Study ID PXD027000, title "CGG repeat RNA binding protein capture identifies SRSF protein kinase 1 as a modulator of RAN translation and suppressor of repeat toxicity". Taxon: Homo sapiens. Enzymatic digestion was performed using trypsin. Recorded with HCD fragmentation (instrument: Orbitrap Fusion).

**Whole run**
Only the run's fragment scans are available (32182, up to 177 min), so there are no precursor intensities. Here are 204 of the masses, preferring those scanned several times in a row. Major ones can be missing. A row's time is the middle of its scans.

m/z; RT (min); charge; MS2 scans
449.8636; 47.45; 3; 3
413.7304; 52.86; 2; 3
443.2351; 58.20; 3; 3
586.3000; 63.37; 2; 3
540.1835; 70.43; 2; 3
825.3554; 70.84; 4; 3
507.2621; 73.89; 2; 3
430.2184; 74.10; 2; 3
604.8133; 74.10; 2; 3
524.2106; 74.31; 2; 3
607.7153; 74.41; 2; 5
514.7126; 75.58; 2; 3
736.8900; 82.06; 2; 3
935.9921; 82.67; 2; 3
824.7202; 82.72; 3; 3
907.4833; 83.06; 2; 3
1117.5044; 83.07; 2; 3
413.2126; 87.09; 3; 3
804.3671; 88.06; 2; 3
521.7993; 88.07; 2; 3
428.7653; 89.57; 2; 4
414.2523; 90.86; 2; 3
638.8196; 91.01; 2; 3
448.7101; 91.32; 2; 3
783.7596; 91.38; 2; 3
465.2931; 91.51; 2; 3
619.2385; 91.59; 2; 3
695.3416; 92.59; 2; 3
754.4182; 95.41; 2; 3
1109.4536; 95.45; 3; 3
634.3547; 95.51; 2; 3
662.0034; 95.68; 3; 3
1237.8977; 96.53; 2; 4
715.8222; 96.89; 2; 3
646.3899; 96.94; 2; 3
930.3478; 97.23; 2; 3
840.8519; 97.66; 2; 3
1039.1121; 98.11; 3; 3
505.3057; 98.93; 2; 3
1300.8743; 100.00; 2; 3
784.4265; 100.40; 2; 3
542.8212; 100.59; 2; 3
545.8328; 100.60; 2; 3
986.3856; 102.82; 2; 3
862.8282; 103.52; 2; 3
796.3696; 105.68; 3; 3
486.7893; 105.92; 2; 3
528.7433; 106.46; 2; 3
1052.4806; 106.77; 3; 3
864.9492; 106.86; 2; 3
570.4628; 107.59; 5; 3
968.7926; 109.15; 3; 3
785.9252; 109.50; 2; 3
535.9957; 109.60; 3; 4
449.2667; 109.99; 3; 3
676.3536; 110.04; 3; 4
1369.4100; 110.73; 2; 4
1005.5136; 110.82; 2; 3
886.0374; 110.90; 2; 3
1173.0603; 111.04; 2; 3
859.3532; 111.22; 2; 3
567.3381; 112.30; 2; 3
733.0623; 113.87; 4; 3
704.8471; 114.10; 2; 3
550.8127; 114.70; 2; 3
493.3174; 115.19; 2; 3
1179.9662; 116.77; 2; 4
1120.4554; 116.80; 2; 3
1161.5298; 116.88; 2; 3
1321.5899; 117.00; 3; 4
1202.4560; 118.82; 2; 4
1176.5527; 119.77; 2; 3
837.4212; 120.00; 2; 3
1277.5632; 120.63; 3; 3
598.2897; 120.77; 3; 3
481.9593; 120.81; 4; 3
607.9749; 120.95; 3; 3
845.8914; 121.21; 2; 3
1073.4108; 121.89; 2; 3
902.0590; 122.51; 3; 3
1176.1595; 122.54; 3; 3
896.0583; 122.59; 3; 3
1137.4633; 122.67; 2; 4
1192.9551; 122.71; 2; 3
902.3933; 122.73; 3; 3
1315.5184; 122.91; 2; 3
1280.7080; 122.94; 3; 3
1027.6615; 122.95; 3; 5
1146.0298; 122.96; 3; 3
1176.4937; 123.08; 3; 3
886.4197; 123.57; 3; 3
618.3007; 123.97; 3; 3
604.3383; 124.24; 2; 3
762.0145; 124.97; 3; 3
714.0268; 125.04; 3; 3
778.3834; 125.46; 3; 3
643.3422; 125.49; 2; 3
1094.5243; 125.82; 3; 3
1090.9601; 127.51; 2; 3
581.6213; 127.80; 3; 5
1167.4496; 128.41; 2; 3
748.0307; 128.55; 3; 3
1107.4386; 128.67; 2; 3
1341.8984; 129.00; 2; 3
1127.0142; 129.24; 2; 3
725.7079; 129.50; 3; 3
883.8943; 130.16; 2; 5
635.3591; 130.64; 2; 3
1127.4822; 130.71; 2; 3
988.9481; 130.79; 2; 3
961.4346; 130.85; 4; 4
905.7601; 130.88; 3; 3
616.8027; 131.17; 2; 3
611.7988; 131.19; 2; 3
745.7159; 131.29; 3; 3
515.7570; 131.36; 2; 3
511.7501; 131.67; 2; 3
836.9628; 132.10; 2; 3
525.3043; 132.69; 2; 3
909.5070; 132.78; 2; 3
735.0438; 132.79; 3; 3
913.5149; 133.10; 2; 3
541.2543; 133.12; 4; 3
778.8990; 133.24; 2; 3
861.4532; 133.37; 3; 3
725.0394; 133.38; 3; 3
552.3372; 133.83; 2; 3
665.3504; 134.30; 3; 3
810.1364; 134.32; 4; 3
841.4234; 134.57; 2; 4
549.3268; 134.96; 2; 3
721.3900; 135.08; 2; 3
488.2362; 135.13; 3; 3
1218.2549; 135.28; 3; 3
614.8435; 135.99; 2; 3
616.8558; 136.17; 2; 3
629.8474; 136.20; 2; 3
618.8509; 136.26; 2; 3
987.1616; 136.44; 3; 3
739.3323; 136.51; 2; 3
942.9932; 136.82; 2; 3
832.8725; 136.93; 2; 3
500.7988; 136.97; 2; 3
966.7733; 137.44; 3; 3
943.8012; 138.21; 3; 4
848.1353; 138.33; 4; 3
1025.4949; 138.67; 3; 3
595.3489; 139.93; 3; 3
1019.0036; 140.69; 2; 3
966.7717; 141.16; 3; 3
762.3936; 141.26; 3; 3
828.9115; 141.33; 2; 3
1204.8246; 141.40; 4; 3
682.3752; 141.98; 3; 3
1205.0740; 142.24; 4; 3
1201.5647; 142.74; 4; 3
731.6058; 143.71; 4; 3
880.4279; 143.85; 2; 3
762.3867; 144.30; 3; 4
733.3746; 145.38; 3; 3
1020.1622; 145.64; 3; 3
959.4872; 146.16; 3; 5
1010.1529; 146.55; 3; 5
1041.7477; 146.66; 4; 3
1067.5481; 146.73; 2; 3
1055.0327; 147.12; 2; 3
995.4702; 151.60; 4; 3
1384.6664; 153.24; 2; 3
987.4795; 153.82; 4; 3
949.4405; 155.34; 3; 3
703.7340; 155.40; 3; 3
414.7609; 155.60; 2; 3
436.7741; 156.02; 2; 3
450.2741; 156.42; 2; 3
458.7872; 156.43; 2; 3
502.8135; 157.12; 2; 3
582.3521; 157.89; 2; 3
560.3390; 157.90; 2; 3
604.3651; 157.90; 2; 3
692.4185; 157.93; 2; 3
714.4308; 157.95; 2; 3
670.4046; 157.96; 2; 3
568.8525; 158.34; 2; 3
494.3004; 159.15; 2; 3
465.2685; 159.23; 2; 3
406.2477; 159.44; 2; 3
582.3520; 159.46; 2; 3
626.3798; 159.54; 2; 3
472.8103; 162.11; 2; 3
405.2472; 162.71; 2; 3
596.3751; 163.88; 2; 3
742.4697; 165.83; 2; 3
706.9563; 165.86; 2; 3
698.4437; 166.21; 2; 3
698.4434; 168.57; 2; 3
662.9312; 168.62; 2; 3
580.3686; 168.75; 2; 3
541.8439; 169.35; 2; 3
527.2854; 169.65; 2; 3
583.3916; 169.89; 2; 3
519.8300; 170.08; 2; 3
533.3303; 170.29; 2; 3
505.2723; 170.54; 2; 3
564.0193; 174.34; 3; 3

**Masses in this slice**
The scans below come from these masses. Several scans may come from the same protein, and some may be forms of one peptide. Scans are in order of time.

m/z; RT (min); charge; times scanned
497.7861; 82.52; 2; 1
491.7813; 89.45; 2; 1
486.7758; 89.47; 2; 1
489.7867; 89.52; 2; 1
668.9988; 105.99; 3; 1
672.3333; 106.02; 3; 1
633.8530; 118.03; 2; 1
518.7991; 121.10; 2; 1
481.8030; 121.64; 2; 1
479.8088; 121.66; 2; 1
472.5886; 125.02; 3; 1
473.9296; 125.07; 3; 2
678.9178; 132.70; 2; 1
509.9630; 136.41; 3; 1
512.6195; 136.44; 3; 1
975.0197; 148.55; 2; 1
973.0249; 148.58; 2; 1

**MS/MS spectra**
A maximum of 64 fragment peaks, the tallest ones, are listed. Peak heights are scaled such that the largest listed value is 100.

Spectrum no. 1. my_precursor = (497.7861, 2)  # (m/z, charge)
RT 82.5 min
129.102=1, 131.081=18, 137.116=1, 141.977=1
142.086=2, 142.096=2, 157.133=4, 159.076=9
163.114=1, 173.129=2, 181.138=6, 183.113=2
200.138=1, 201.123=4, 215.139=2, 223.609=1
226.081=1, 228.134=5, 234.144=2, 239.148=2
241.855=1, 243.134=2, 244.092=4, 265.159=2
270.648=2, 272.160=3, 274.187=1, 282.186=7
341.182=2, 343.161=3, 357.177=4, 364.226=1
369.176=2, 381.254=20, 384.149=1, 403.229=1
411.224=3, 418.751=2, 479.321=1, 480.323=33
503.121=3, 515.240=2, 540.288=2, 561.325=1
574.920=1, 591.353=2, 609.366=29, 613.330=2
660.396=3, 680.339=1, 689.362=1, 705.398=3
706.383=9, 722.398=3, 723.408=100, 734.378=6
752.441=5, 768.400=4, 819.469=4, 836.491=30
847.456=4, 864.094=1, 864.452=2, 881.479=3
Call: SAINEVVTR(+6) (secure, 99%)
Source protein: Large ribosomal subunit protein eL31 (RPL31, P62899)
Ion assignments:
  181.138 y1
  282.186 y2
  381.254 y3
  480.323 y4
  609.366 y5
  723.408 y6
  836.491 y7
  418.751 y7 2+
  159.076 b2
  272.160 b3
  515.240 b5
  265.159 y2-NH3
  364.226 y3-NH3
  591.353 y5-H2O
  705.398 y6-H2O
  706.383 y6-NH3
  819.469 y7-NH3
  369.176 b4-NH3
  131.081 a2
  173.129 int. VT-CO
  183.113 int. VT-H2O
  200.138 int. IN-CO
  201.123 int. VT
  226.081 int. NE-H2O
  228.134 int. IN
  244.092 int. NE
  343.161 int. NEV
  357.177 int. INE

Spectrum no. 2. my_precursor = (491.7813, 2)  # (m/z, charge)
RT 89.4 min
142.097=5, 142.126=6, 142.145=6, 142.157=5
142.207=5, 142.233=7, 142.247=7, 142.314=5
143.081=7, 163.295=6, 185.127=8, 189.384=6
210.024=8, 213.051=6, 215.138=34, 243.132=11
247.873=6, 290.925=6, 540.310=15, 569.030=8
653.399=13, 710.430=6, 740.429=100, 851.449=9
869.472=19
Call: LESLNIQR(+10) (secure, 99%)
Source protein: Eukaryotic translation initiation factor 3 subunit A (EIF3A, Q14152)
Ion assignments:
  185.127 y1
  540.310 y4
  653.399 y5
  740.429 y6
  869.472 y7
  243.132 b2
  851.449 y7-H2O
  215.138 a2

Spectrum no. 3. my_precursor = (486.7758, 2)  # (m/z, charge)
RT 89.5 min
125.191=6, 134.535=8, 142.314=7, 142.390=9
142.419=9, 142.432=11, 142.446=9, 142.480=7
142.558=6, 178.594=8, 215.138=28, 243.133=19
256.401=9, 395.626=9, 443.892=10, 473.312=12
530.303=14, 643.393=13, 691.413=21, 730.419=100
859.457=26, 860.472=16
Against scan 2, the neutral mass is about 10.01 Da lighter. Recurring here: scan 2's b2. Moved by the same mass: that scan's y4 to 530.303, y5 to 643.393, y6 to 730.419, y7 to 859.457.
Call: LESLNIQR (secure, 98%)
Source protein: Eukaryotic translation initiation factor 3 subunit A (EIF3A, Q14152)
Ion assignments:
  530.303 y4
  643.393 y5
  730.419 y6
  859.457 y7
  243.133 b2
  215.138 a2

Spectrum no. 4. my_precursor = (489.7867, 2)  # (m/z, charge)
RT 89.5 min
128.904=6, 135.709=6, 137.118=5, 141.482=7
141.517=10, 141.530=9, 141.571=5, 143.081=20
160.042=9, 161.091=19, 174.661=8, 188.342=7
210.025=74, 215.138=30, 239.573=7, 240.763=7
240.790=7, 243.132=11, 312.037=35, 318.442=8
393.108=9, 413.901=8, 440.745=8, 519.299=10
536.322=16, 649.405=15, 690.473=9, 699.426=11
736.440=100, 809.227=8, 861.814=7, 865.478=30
Against scan 3, this peptide measures about 6.02 Da heavier. Shared peaks include that scan's b2. Moved by the same mass: scan 3's y4 to 536.322, y5 to 649.405, y6 to 736.440, y7 to 865.478.
Call: LESLNIQR(+6) (secure, 99%)
Source protein: Eukaryotic translation initiation factor 3 subunit A (EIF3A, Q14152)
Ion assignments:
  536.322 y4
  649.405 y5
  736.440 y6
  865.478 y7
  243.132 b2
  519.299 y4-NH3
  215.138 a2

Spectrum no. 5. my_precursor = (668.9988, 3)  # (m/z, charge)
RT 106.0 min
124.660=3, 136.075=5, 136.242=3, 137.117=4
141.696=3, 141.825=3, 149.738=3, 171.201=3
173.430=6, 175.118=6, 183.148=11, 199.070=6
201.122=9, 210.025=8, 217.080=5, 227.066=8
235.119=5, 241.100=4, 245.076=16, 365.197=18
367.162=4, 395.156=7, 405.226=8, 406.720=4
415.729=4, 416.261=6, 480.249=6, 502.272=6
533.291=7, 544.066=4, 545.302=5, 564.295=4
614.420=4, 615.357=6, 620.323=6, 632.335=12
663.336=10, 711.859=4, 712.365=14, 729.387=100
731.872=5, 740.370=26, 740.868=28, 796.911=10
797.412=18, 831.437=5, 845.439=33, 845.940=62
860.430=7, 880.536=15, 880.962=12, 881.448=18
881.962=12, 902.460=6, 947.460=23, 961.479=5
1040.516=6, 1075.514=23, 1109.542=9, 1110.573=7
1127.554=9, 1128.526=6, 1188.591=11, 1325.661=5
Call: EDAPIGPHLQSMPSEQIR (secure, 99%)
Source protein: Eukaryotic translation initiation factor 3 subunit A (EIF3A, Q14152)
Ion assignments:
  175.118 y1
  416.261 y3
  545.302 y4
  632.335 y5
  729.387 y6
  365.197 y6 2+
  860.430 y7
  947.460 y8
  1075.514 y9
  1188.591 y10
  1325.661 y11
  663.336 y11 2+
  711.859 y12 2+
  740.370 y13 2+
  796.911 y14 2+
  845.439 y15 2+
  880.962 y16 2+
  245.076 b2
  712.365 y6-NH3
  227.066 b2-H2O
  395.156 b4-H2O
  1040.516 b10-H2O
  1127.554 b11-H2O
  1128.526 b11-NH3
  217.080 a2
  235.119 int. PH
  405.226 int. IGPH
  502.272 int. PIGPH
  615.357 int. PIGPHL
  740.868 y13 2+ isotope
  797.412 y14 2+ isotope
  845.940 y15 2+ isotope

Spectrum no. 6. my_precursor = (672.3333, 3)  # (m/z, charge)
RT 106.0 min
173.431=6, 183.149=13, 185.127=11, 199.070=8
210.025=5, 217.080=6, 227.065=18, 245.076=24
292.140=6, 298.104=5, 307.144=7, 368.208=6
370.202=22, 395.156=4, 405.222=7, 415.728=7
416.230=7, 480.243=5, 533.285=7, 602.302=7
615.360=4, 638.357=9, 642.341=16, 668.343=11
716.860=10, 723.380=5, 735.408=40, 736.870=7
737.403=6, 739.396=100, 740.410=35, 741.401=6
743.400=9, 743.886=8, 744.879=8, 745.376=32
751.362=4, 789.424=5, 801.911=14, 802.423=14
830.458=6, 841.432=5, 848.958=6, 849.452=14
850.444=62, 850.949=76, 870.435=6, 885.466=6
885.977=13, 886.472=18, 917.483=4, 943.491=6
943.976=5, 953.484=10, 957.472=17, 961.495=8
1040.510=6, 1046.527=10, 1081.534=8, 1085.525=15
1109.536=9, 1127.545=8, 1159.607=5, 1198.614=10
Compared with scan 5, the neutral mass is about 10.00 Da heavier. Recurring here: scan 5's b2. Shifted by that mass, divided by the ion's charge: that scan's y1 to 185.127, y5 to 642.341, y6 to 739.396, y6 2+ to 370.202, y7 to 870.435.
Call: EDAPIGPHLQSMPSEQIR(+10) (secure, 99%)
Source protein: Eukaryotic translation initiation factor 3 subunit A (EIF3A, Q14152)
Ion assignments:
  185.127 y1
  642.341 y5
  739.396 y6
  370.202 y6 2+
  870.435 y7
  957.472 y8
  1085.525 y9
  1198.614 y10
  668.343 y11 2+
  716.860 y12 2+
  745.376 y13 2+
  801.911 y14 2+
  850.444 y15 2+
  245.076 b2
  736.870 y13-NH3 2+
  841.432 y15-H2O 2+
  227.065 b2-H2O
  298.104 b3-H2O
  395.156 b4-H2O
  1040.510 b10-H2O
  1127.545 b11-H2O
  217.080 a2
  292.140 int. GPH
  405.222 int. IGPH
  615.360 int. PIGPHL
  850.949 y15 2+ isotope

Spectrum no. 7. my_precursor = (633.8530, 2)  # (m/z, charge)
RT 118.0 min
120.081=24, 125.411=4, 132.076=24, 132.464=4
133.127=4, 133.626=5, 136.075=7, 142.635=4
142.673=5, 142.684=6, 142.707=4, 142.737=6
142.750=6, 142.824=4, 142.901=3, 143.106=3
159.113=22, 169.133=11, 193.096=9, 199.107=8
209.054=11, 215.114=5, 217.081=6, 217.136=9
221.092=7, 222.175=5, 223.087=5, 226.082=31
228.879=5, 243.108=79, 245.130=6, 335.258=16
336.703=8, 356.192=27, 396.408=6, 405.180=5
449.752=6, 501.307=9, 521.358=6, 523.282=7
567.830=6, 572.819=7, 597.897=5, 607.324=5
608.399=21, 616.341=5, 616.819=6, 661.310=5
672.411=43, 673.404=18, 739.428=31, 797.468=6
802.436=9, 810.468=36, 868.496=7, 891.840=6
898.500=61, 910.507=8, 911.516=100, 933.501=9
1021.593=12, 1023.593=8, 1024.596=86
Call: NQLTAMSSVLAK(+4) (secure, 99%)
Source protein: Eukaryotic translation initiation factor 3 subunit A (EIF3A, Q14152)
Ion assignments:
  222.175 y2
  335.258 y3
  521.358 y5
  739.428 y7
  810.468 y8
  911.516 y9
  1024.596 y10
  243.108 b2
  356.192 b3
  133.127 y1-H2O
  567.830 y11-H2O 2+
  226.082 b2-NH3
  215.114 a2
  405.180 int. MSSV

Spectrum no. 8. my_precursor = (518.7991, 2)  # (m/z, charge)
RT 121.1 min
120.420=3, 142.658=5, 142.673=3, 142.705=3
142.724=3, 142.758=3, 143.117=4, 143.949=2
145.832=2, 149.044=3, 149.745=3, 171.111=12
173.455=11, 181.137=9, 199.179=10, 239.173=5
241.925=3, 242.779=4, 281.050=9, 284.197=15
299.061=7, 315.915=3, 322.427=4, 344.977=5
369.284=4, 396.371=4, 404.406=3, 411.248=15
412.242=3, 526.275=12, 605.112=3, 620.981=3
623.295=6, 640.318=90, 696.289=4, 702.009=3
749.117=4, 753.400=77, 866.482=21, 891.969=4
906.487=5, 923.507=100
Call: IGLINDMVR(+6) (secure, 99%)
Source protein: Eukaryotic translation initiation factor 3 subunit A (EIF3A, Q14152)
Ion assignments:
  181.137 y1
  411.248 y3
  526.275 y4
  640.318 y5
  753.400 y6
  866.482 y7
  923.507 y8
  171.111 b2
  284.197 b3
  623.295 y5-NH3
  906.487 y8-NH3
  143.117 a2

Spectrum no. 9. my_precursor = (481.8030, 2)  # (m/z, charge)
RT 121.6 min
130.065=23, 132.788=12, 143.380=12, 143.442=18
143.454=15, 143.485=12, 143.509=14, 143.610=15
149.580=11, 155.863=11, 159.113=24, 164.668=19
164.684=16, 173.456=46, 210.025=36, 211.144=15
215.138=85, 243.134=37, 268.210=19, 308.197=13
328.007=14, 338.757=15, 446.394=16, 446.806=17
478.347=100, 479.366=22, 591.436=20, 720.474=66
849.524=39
Call: LEEIPLIK(+8) (secure, 99%)
Source protein: Eukaryotic translation initiation factor 3 subunit A (EIF3A, Q14152)
Ion assignments:
  268.210 y2
  478.347 y4
  591.436 y5
  720.474 y6
  849.524 y7
  243.134 b2
  215.138 a2
  211.144 int. IP

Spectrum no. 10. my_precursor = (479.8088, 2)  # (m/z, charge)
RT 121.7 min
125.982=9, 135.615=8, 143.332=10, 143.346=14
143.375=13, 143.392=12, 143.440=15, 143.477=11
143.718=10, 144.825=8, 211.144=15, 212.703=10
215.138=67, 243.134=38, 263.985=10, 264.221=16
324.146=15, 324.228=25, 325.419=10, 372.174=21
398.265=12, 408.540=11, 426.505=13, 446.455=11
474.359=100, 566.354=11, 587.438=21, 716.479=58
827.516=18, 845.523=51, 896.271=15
Against scan 9, this peptide measures about 3.99 Da lighter. Recurring here: that scan's b2. Moved by the same mass: scan 9's y2 to 264.221, y4 to 474.359, y5 to 587.438, y6 to 716.479, y7 to 845.523.
Call: LEEIPLIK(+4) (secure, 99%)
Source protein: Eukaryotic translation initiation factor 3 subunit A (EIF3A, Q14152)
Ion assignments:
  264.221 y2
  474.359 y4
  587.438 y5
  716.479 y6
  845.523 y7
  243.134 b2
  372.174 b3
  827.516 y7-H2O
  215.138 a2
  211.144 int. IP
  324.228 int. IPL

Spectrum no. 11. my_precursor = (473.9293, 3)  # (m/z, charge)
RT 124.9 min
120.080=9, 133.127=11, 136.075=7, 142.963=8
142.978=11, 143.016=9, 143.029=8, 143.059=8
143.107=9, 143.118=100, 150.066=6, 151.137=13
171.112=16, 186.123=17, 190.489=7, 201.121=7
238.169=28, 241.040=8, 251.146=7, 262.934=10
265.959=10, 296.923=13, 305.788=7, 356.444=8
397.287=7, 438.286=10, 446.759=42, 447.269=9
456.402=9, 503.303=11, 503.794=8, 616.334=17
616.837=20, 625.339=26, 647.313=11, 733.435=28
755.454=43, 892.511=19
Call: AVEDIHGLFSLSK(+4) (secure, 99%)
Source protein: Eukaryotic translation initiation factor 3 subunit A (EIF3A, Q14152)
Ion assignments:
  151.137 y1
  238.169 y2
  438.286 y4
  755.454 y7
  892.511 y8
  446.759 y8 2+
  503.303 y9 2+
  625.339 y11 2+
  171.112 b2
  133.127 y1-H2O
  616.334 y11-H2O 2+
  647.313 b6-H2O
  143.118 a2
  201.121 int. SL
  251.146 int. IH
  120.080 Imm-F
  616.837 y11-H2O 2+ isotope

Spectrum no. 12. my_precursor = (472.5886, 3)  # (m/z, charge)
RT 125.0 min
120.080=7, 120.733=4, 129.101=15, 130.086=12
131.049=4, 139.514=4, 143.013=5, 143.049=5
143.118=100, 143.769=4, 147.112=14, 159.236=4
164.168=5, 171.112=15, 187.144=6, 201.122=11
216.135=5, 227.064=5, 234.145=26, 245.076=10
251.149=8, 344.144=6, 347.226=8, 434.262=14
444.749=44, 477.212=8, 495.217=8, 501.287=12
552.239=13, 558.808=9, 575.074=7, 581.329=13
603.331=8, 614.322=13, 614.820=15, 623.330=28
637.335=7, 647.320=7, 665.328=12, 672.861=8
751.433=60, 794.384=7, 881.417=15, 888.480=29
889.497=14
Compared with scan 11, the neutral mass is about 4.02 Da lighter. Recurring here: that scan's b2. Moved by the same mass: scan 11's y1 to 147.112, y2 to 234.145, y4 to 434.262, y7 to 751.433, y8 to 888.480.
Call: AVEDIHGLFSLSK (secure, 99%)
Source protein: Eukaryotic translation initiation factor 3 subunit A (EIF3A, Q14152)
Ion assignments:
  147.112 y1
  234.145 y2
  347.226 y3
  434.262 y4
  581.329 y5
  751.433 y7
  888.480 y8
  444.749 y8 2+
  501.287 y9 2+
  558.808 y10 2+
  623.330 y11 2+
  672.861 y12 2+
  171.112 b2
  665.328 b6
  129.101 y1-H2O
  130.086 y1-NH3
  216.135 y2-H2O
  614.322 y11-H2O 2+
  614.820 y11-NH3 2+
  647.320 b6-H2O
  143.118 a2
  201.122 int. SL
  227.064 int. ED-H2O
  245.076 int. ED
  251.149 int. IH
  344.144 int. VED
  495.217 int. EDIH
  120.080 Imm-F

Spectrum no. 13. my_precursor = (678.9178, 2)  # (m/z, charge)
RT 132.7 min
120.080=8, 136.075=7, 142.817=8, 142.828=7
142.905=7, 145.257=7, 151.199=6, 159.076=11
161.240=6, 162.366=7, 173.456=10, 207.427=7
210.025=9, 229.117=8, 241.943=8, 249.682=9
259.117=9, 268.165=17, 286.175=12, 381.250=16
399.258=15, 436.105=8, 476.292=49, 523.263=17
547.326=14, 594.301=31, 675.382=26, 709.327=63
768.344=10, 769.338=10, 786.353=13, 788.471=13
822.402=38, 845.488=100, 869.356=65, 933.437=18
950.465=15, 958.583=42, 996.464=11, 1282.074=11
Call: LATLLGLQAPPTR(+6) (secure, 99%)
Source protein: Eukaryotic translation initiation factor 3 subunit A (EIF3A, Q14152)
Ion assignments:
  476.292 y4
  547.326 y5
  675.382 y6
  788.471 y7
  845.488 y8
  958.583 y9
  286.175 b3
  399.258 b4
  268.165 b3-H2O
  381.250 b4-H2O

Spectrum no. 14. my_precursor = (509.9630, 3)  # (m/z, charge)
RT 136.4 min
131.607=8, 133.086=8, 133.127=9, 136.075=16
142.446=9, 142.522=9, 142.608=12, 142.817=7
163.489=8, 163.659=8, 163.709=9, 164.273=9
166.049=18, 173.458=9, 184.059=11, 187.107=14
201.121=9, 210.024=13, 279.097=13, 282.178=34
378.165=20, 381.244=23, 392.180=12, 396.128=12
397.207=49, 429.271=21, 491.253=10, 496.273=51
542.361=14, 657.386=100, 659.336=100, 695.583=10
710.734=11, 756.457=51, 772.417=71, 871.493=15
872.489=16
Call: K(+4)QPALDVLYDVMK(+4) (probable, 90%)
Source protein: Eukaryotic translation initiation factor 3 subunit A (EIF3A, Q14152)
Ion assignments:
  282.178 y2
  381.244 y3
  496.273 y4
  659.336 y5
  772.417 y6
  871.493 y7
  429.271 b4
  542.361 b5
  657.386 b6
  756.457 b7
  133.127 y1-H2O
  279.097 int. YD
  378.165 int. YDV
  392.180 int. LYD
  397.207 int. PALD
  491.253 int. DVLY
  136.075 Imm-Y
  872.489 y7 isotope

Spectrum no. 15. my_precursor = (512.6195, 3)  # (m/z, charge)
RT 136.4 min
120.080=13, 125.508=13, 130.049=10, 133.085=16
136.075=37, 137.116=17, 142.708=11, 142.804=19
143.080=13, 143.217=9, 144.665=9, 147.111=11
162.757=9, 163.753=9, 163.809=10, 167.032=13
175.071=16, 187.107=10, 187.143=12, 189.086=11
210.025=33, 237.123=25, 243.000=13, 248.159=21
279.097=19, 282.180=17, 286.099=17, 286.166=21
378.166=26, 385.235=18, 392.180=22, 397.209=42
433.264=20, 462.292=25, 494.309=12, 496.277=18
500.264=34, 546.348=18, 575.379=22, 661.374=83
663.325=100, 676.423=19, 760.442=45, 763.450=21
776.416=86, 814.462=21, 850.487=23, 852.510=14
Call: K(+8)QPALDVLYDVMK(+8) (secure, 99%)
Source protein: Eukaryotic translation initiation factor 3 subunit A (EIF3A, Q14152)
Ion assignments:
  286.166 y2
  385.235 y3
  500.264 y4
  663.325 y5
  433.264 b4
  546.348 b5
  661.374 b6
  760.442 b7
  137.116 y1-H2O
  279.097 int. YD
  282.180 int. PAL
  378.166 int. YDV
  392.180 int. LYD
  397.209 int. PALD
  496.277 int. PALDV
  136.075 Imm-Y

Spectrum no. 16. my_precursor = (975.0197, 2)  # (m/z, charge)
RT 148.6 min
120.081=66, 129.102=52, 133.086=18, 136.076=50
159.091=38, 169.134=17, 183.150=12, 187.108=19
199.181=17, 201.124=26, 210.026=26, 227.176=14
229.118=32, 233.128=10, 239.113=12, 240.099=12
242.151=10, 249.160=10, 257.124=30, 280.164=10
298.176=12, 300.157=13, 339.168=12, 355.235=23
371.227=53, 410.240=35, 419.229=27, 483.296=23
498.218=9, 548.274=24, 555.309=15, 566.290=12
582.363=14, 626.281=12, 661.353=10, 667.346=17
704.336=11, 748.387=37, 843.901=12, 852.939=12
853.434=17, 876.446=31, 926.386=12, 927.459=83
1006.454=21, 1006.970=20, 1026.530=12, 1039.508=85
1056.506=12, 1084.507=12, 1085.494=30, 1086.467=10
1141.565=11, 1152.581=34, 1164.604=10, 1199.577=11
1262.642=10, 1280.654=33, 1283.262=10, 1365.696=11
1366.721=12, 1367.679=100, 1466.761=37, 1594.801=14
Call: LLQQVSQIYQSIEFSR(+10) (secure, 99%)
Source protein: Eukaryotic translation initiation factor 3 subunit A (EIF3A, Q14152)
Ion assignments:
  419.229 y3
  548.274 y4
  661.353 y5
  748.387 y6
  876.446 y7
  1039.508 y8
  1152.581 y9
  1280.654 y10
  1367.679 y11
  1466.761 y12
  1594.801 y13
  227.176 b2
  355.235 b3
  483.296 b4
  582.363 b5
  1262.642 y10-H2O
  852.939 y14-H2O 2+
  853.434 y14-NH3 2+
  199.181 a2
  187.108 int. VS
  201.124 int. SI
  242.151 int. LQ
  257.124 int. QQ
  120.081 Imm-F
  136.076 Imm-Y

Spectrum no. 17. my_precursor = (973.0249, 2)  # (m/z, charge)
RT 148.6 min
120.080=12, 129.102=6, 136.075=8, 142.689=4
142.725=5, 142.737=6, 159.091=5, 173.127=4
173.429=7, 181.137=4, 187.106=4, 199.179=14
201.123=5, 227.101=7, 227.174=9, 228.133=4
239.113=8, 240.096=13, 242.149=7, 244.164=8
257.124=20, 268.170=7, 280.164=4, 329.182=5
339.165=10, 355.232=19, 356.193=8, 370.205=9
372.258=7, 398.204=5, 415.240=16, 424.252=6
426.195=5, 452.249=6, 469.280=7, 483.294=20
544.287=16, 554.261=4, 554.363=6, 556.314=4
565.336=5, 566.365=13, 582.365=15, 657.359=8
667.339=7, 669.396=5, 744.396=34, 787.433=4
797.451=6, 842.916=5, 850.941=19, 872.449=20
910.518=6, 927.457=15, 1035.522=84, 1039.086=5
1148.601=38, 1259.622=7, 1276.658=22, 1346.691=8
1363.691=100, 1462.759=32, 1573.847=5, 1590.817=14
Against scan 16, the neutral mass is about 3.99 Da lighter. Shared peaks include scan 16's b2, b3, b4 and b5. Shifted by that mass: that scan's y3 to 415.240, y4 to 544.287, y5 to 657.359, y6 to 744.396, y7 to 872.449.
Call: LLQQVSQIYQSIEFSR(+6) (secure, 99%)
Source protein: Eukaryotic translation initiation factor 3 subunit A (EIF3A, Q14152)
Ion assignments:
  181.137 y1
  268.170 y2
  415.240 y3
  544.287 y4
  657.359 y5
  744.396 y6
  872.449 y7
  1035.522 y8
  1148.601 y9
  1276.658 y10
  1363.691 y11
  1462.759 y12
  1590.817 y13
  227.174 b2
  355.232 b3
  483.294 b4
  582.365 b5
  669.396 b6
  797.451 b7
  910.518 b8
  1259.622 y10-NH3
  1346.691 y11-NH3
  850.941 y14-H2O 2+
  565.336 b5-NH3
  199.179 a2
  554.363 a5
  173.127 int. SI-CO
  187.106 int. VS
  201.123 int. SI
  228.133 int. QV
  242.149 int. LQ
  257.124 int. QQ
  329.182 int. SQI
  356.193 int. QQV
  370.205 int. LQQ
  120.080 Imm-F
  136.075 Imm-Y

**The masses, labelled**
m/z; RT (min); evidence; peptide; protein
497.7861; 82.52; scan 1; SAINEVVTR(+6); RPL31
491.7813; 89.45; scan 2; LESLNIQR(+10); EIF3A
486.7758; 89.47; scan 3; LESLNIQR; EIF3A
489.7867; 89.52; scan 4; LESLNIQR(+6); EIF3A
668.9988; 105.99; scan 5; EDAPIGPHLQSMPSEQIR; EIF3A
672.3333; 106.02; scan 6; EDAPIGPHLQSMPSEQIR(+10); EIF3A
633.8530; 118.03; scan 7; NQLTAMSSVLAK(+4); EIF3A
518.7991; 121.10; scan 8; IGLINDMVR(+6); EIF3A
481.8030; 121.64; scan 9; LEEIPLIK(+8); EIF3A
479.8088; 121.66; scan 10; LEEIPLIK(+4); EIF3A
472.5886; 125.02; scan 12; AVEDIHGLFSLSK; EIF3A
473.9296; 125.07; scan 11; AVEDIHGLFSLSK(+4); EIF3A
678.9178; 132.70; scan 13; LATLLGLQAPPTR(+6); EIF3A
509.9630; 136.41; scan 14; K(+4)QPALDVLYDVMK(+4); EIF3A
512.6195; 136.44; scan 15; K(+8)QPALDVLYDVMK(+8); EIF3A
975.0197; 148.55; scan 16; LLQQVSQIYQSIEFSR(+10); EIF3A
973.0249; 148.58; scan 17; LLQQVSQIYQSIEFSR(+6); EIF3A

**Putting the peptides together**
- Scans 2, 3, 4, 5, 6, 7, 8, 9, 10, 11, 12, 13, 14, 15, 16 and 17: 9 peptides of Eukaryotic translation initiation factor 3 subunit A (EIF3A, Q14152). These scans cover residues 24-36, 252-264, 355-376, 439-454, 503-532, 582-589 and 704-711 of its 1382 residues.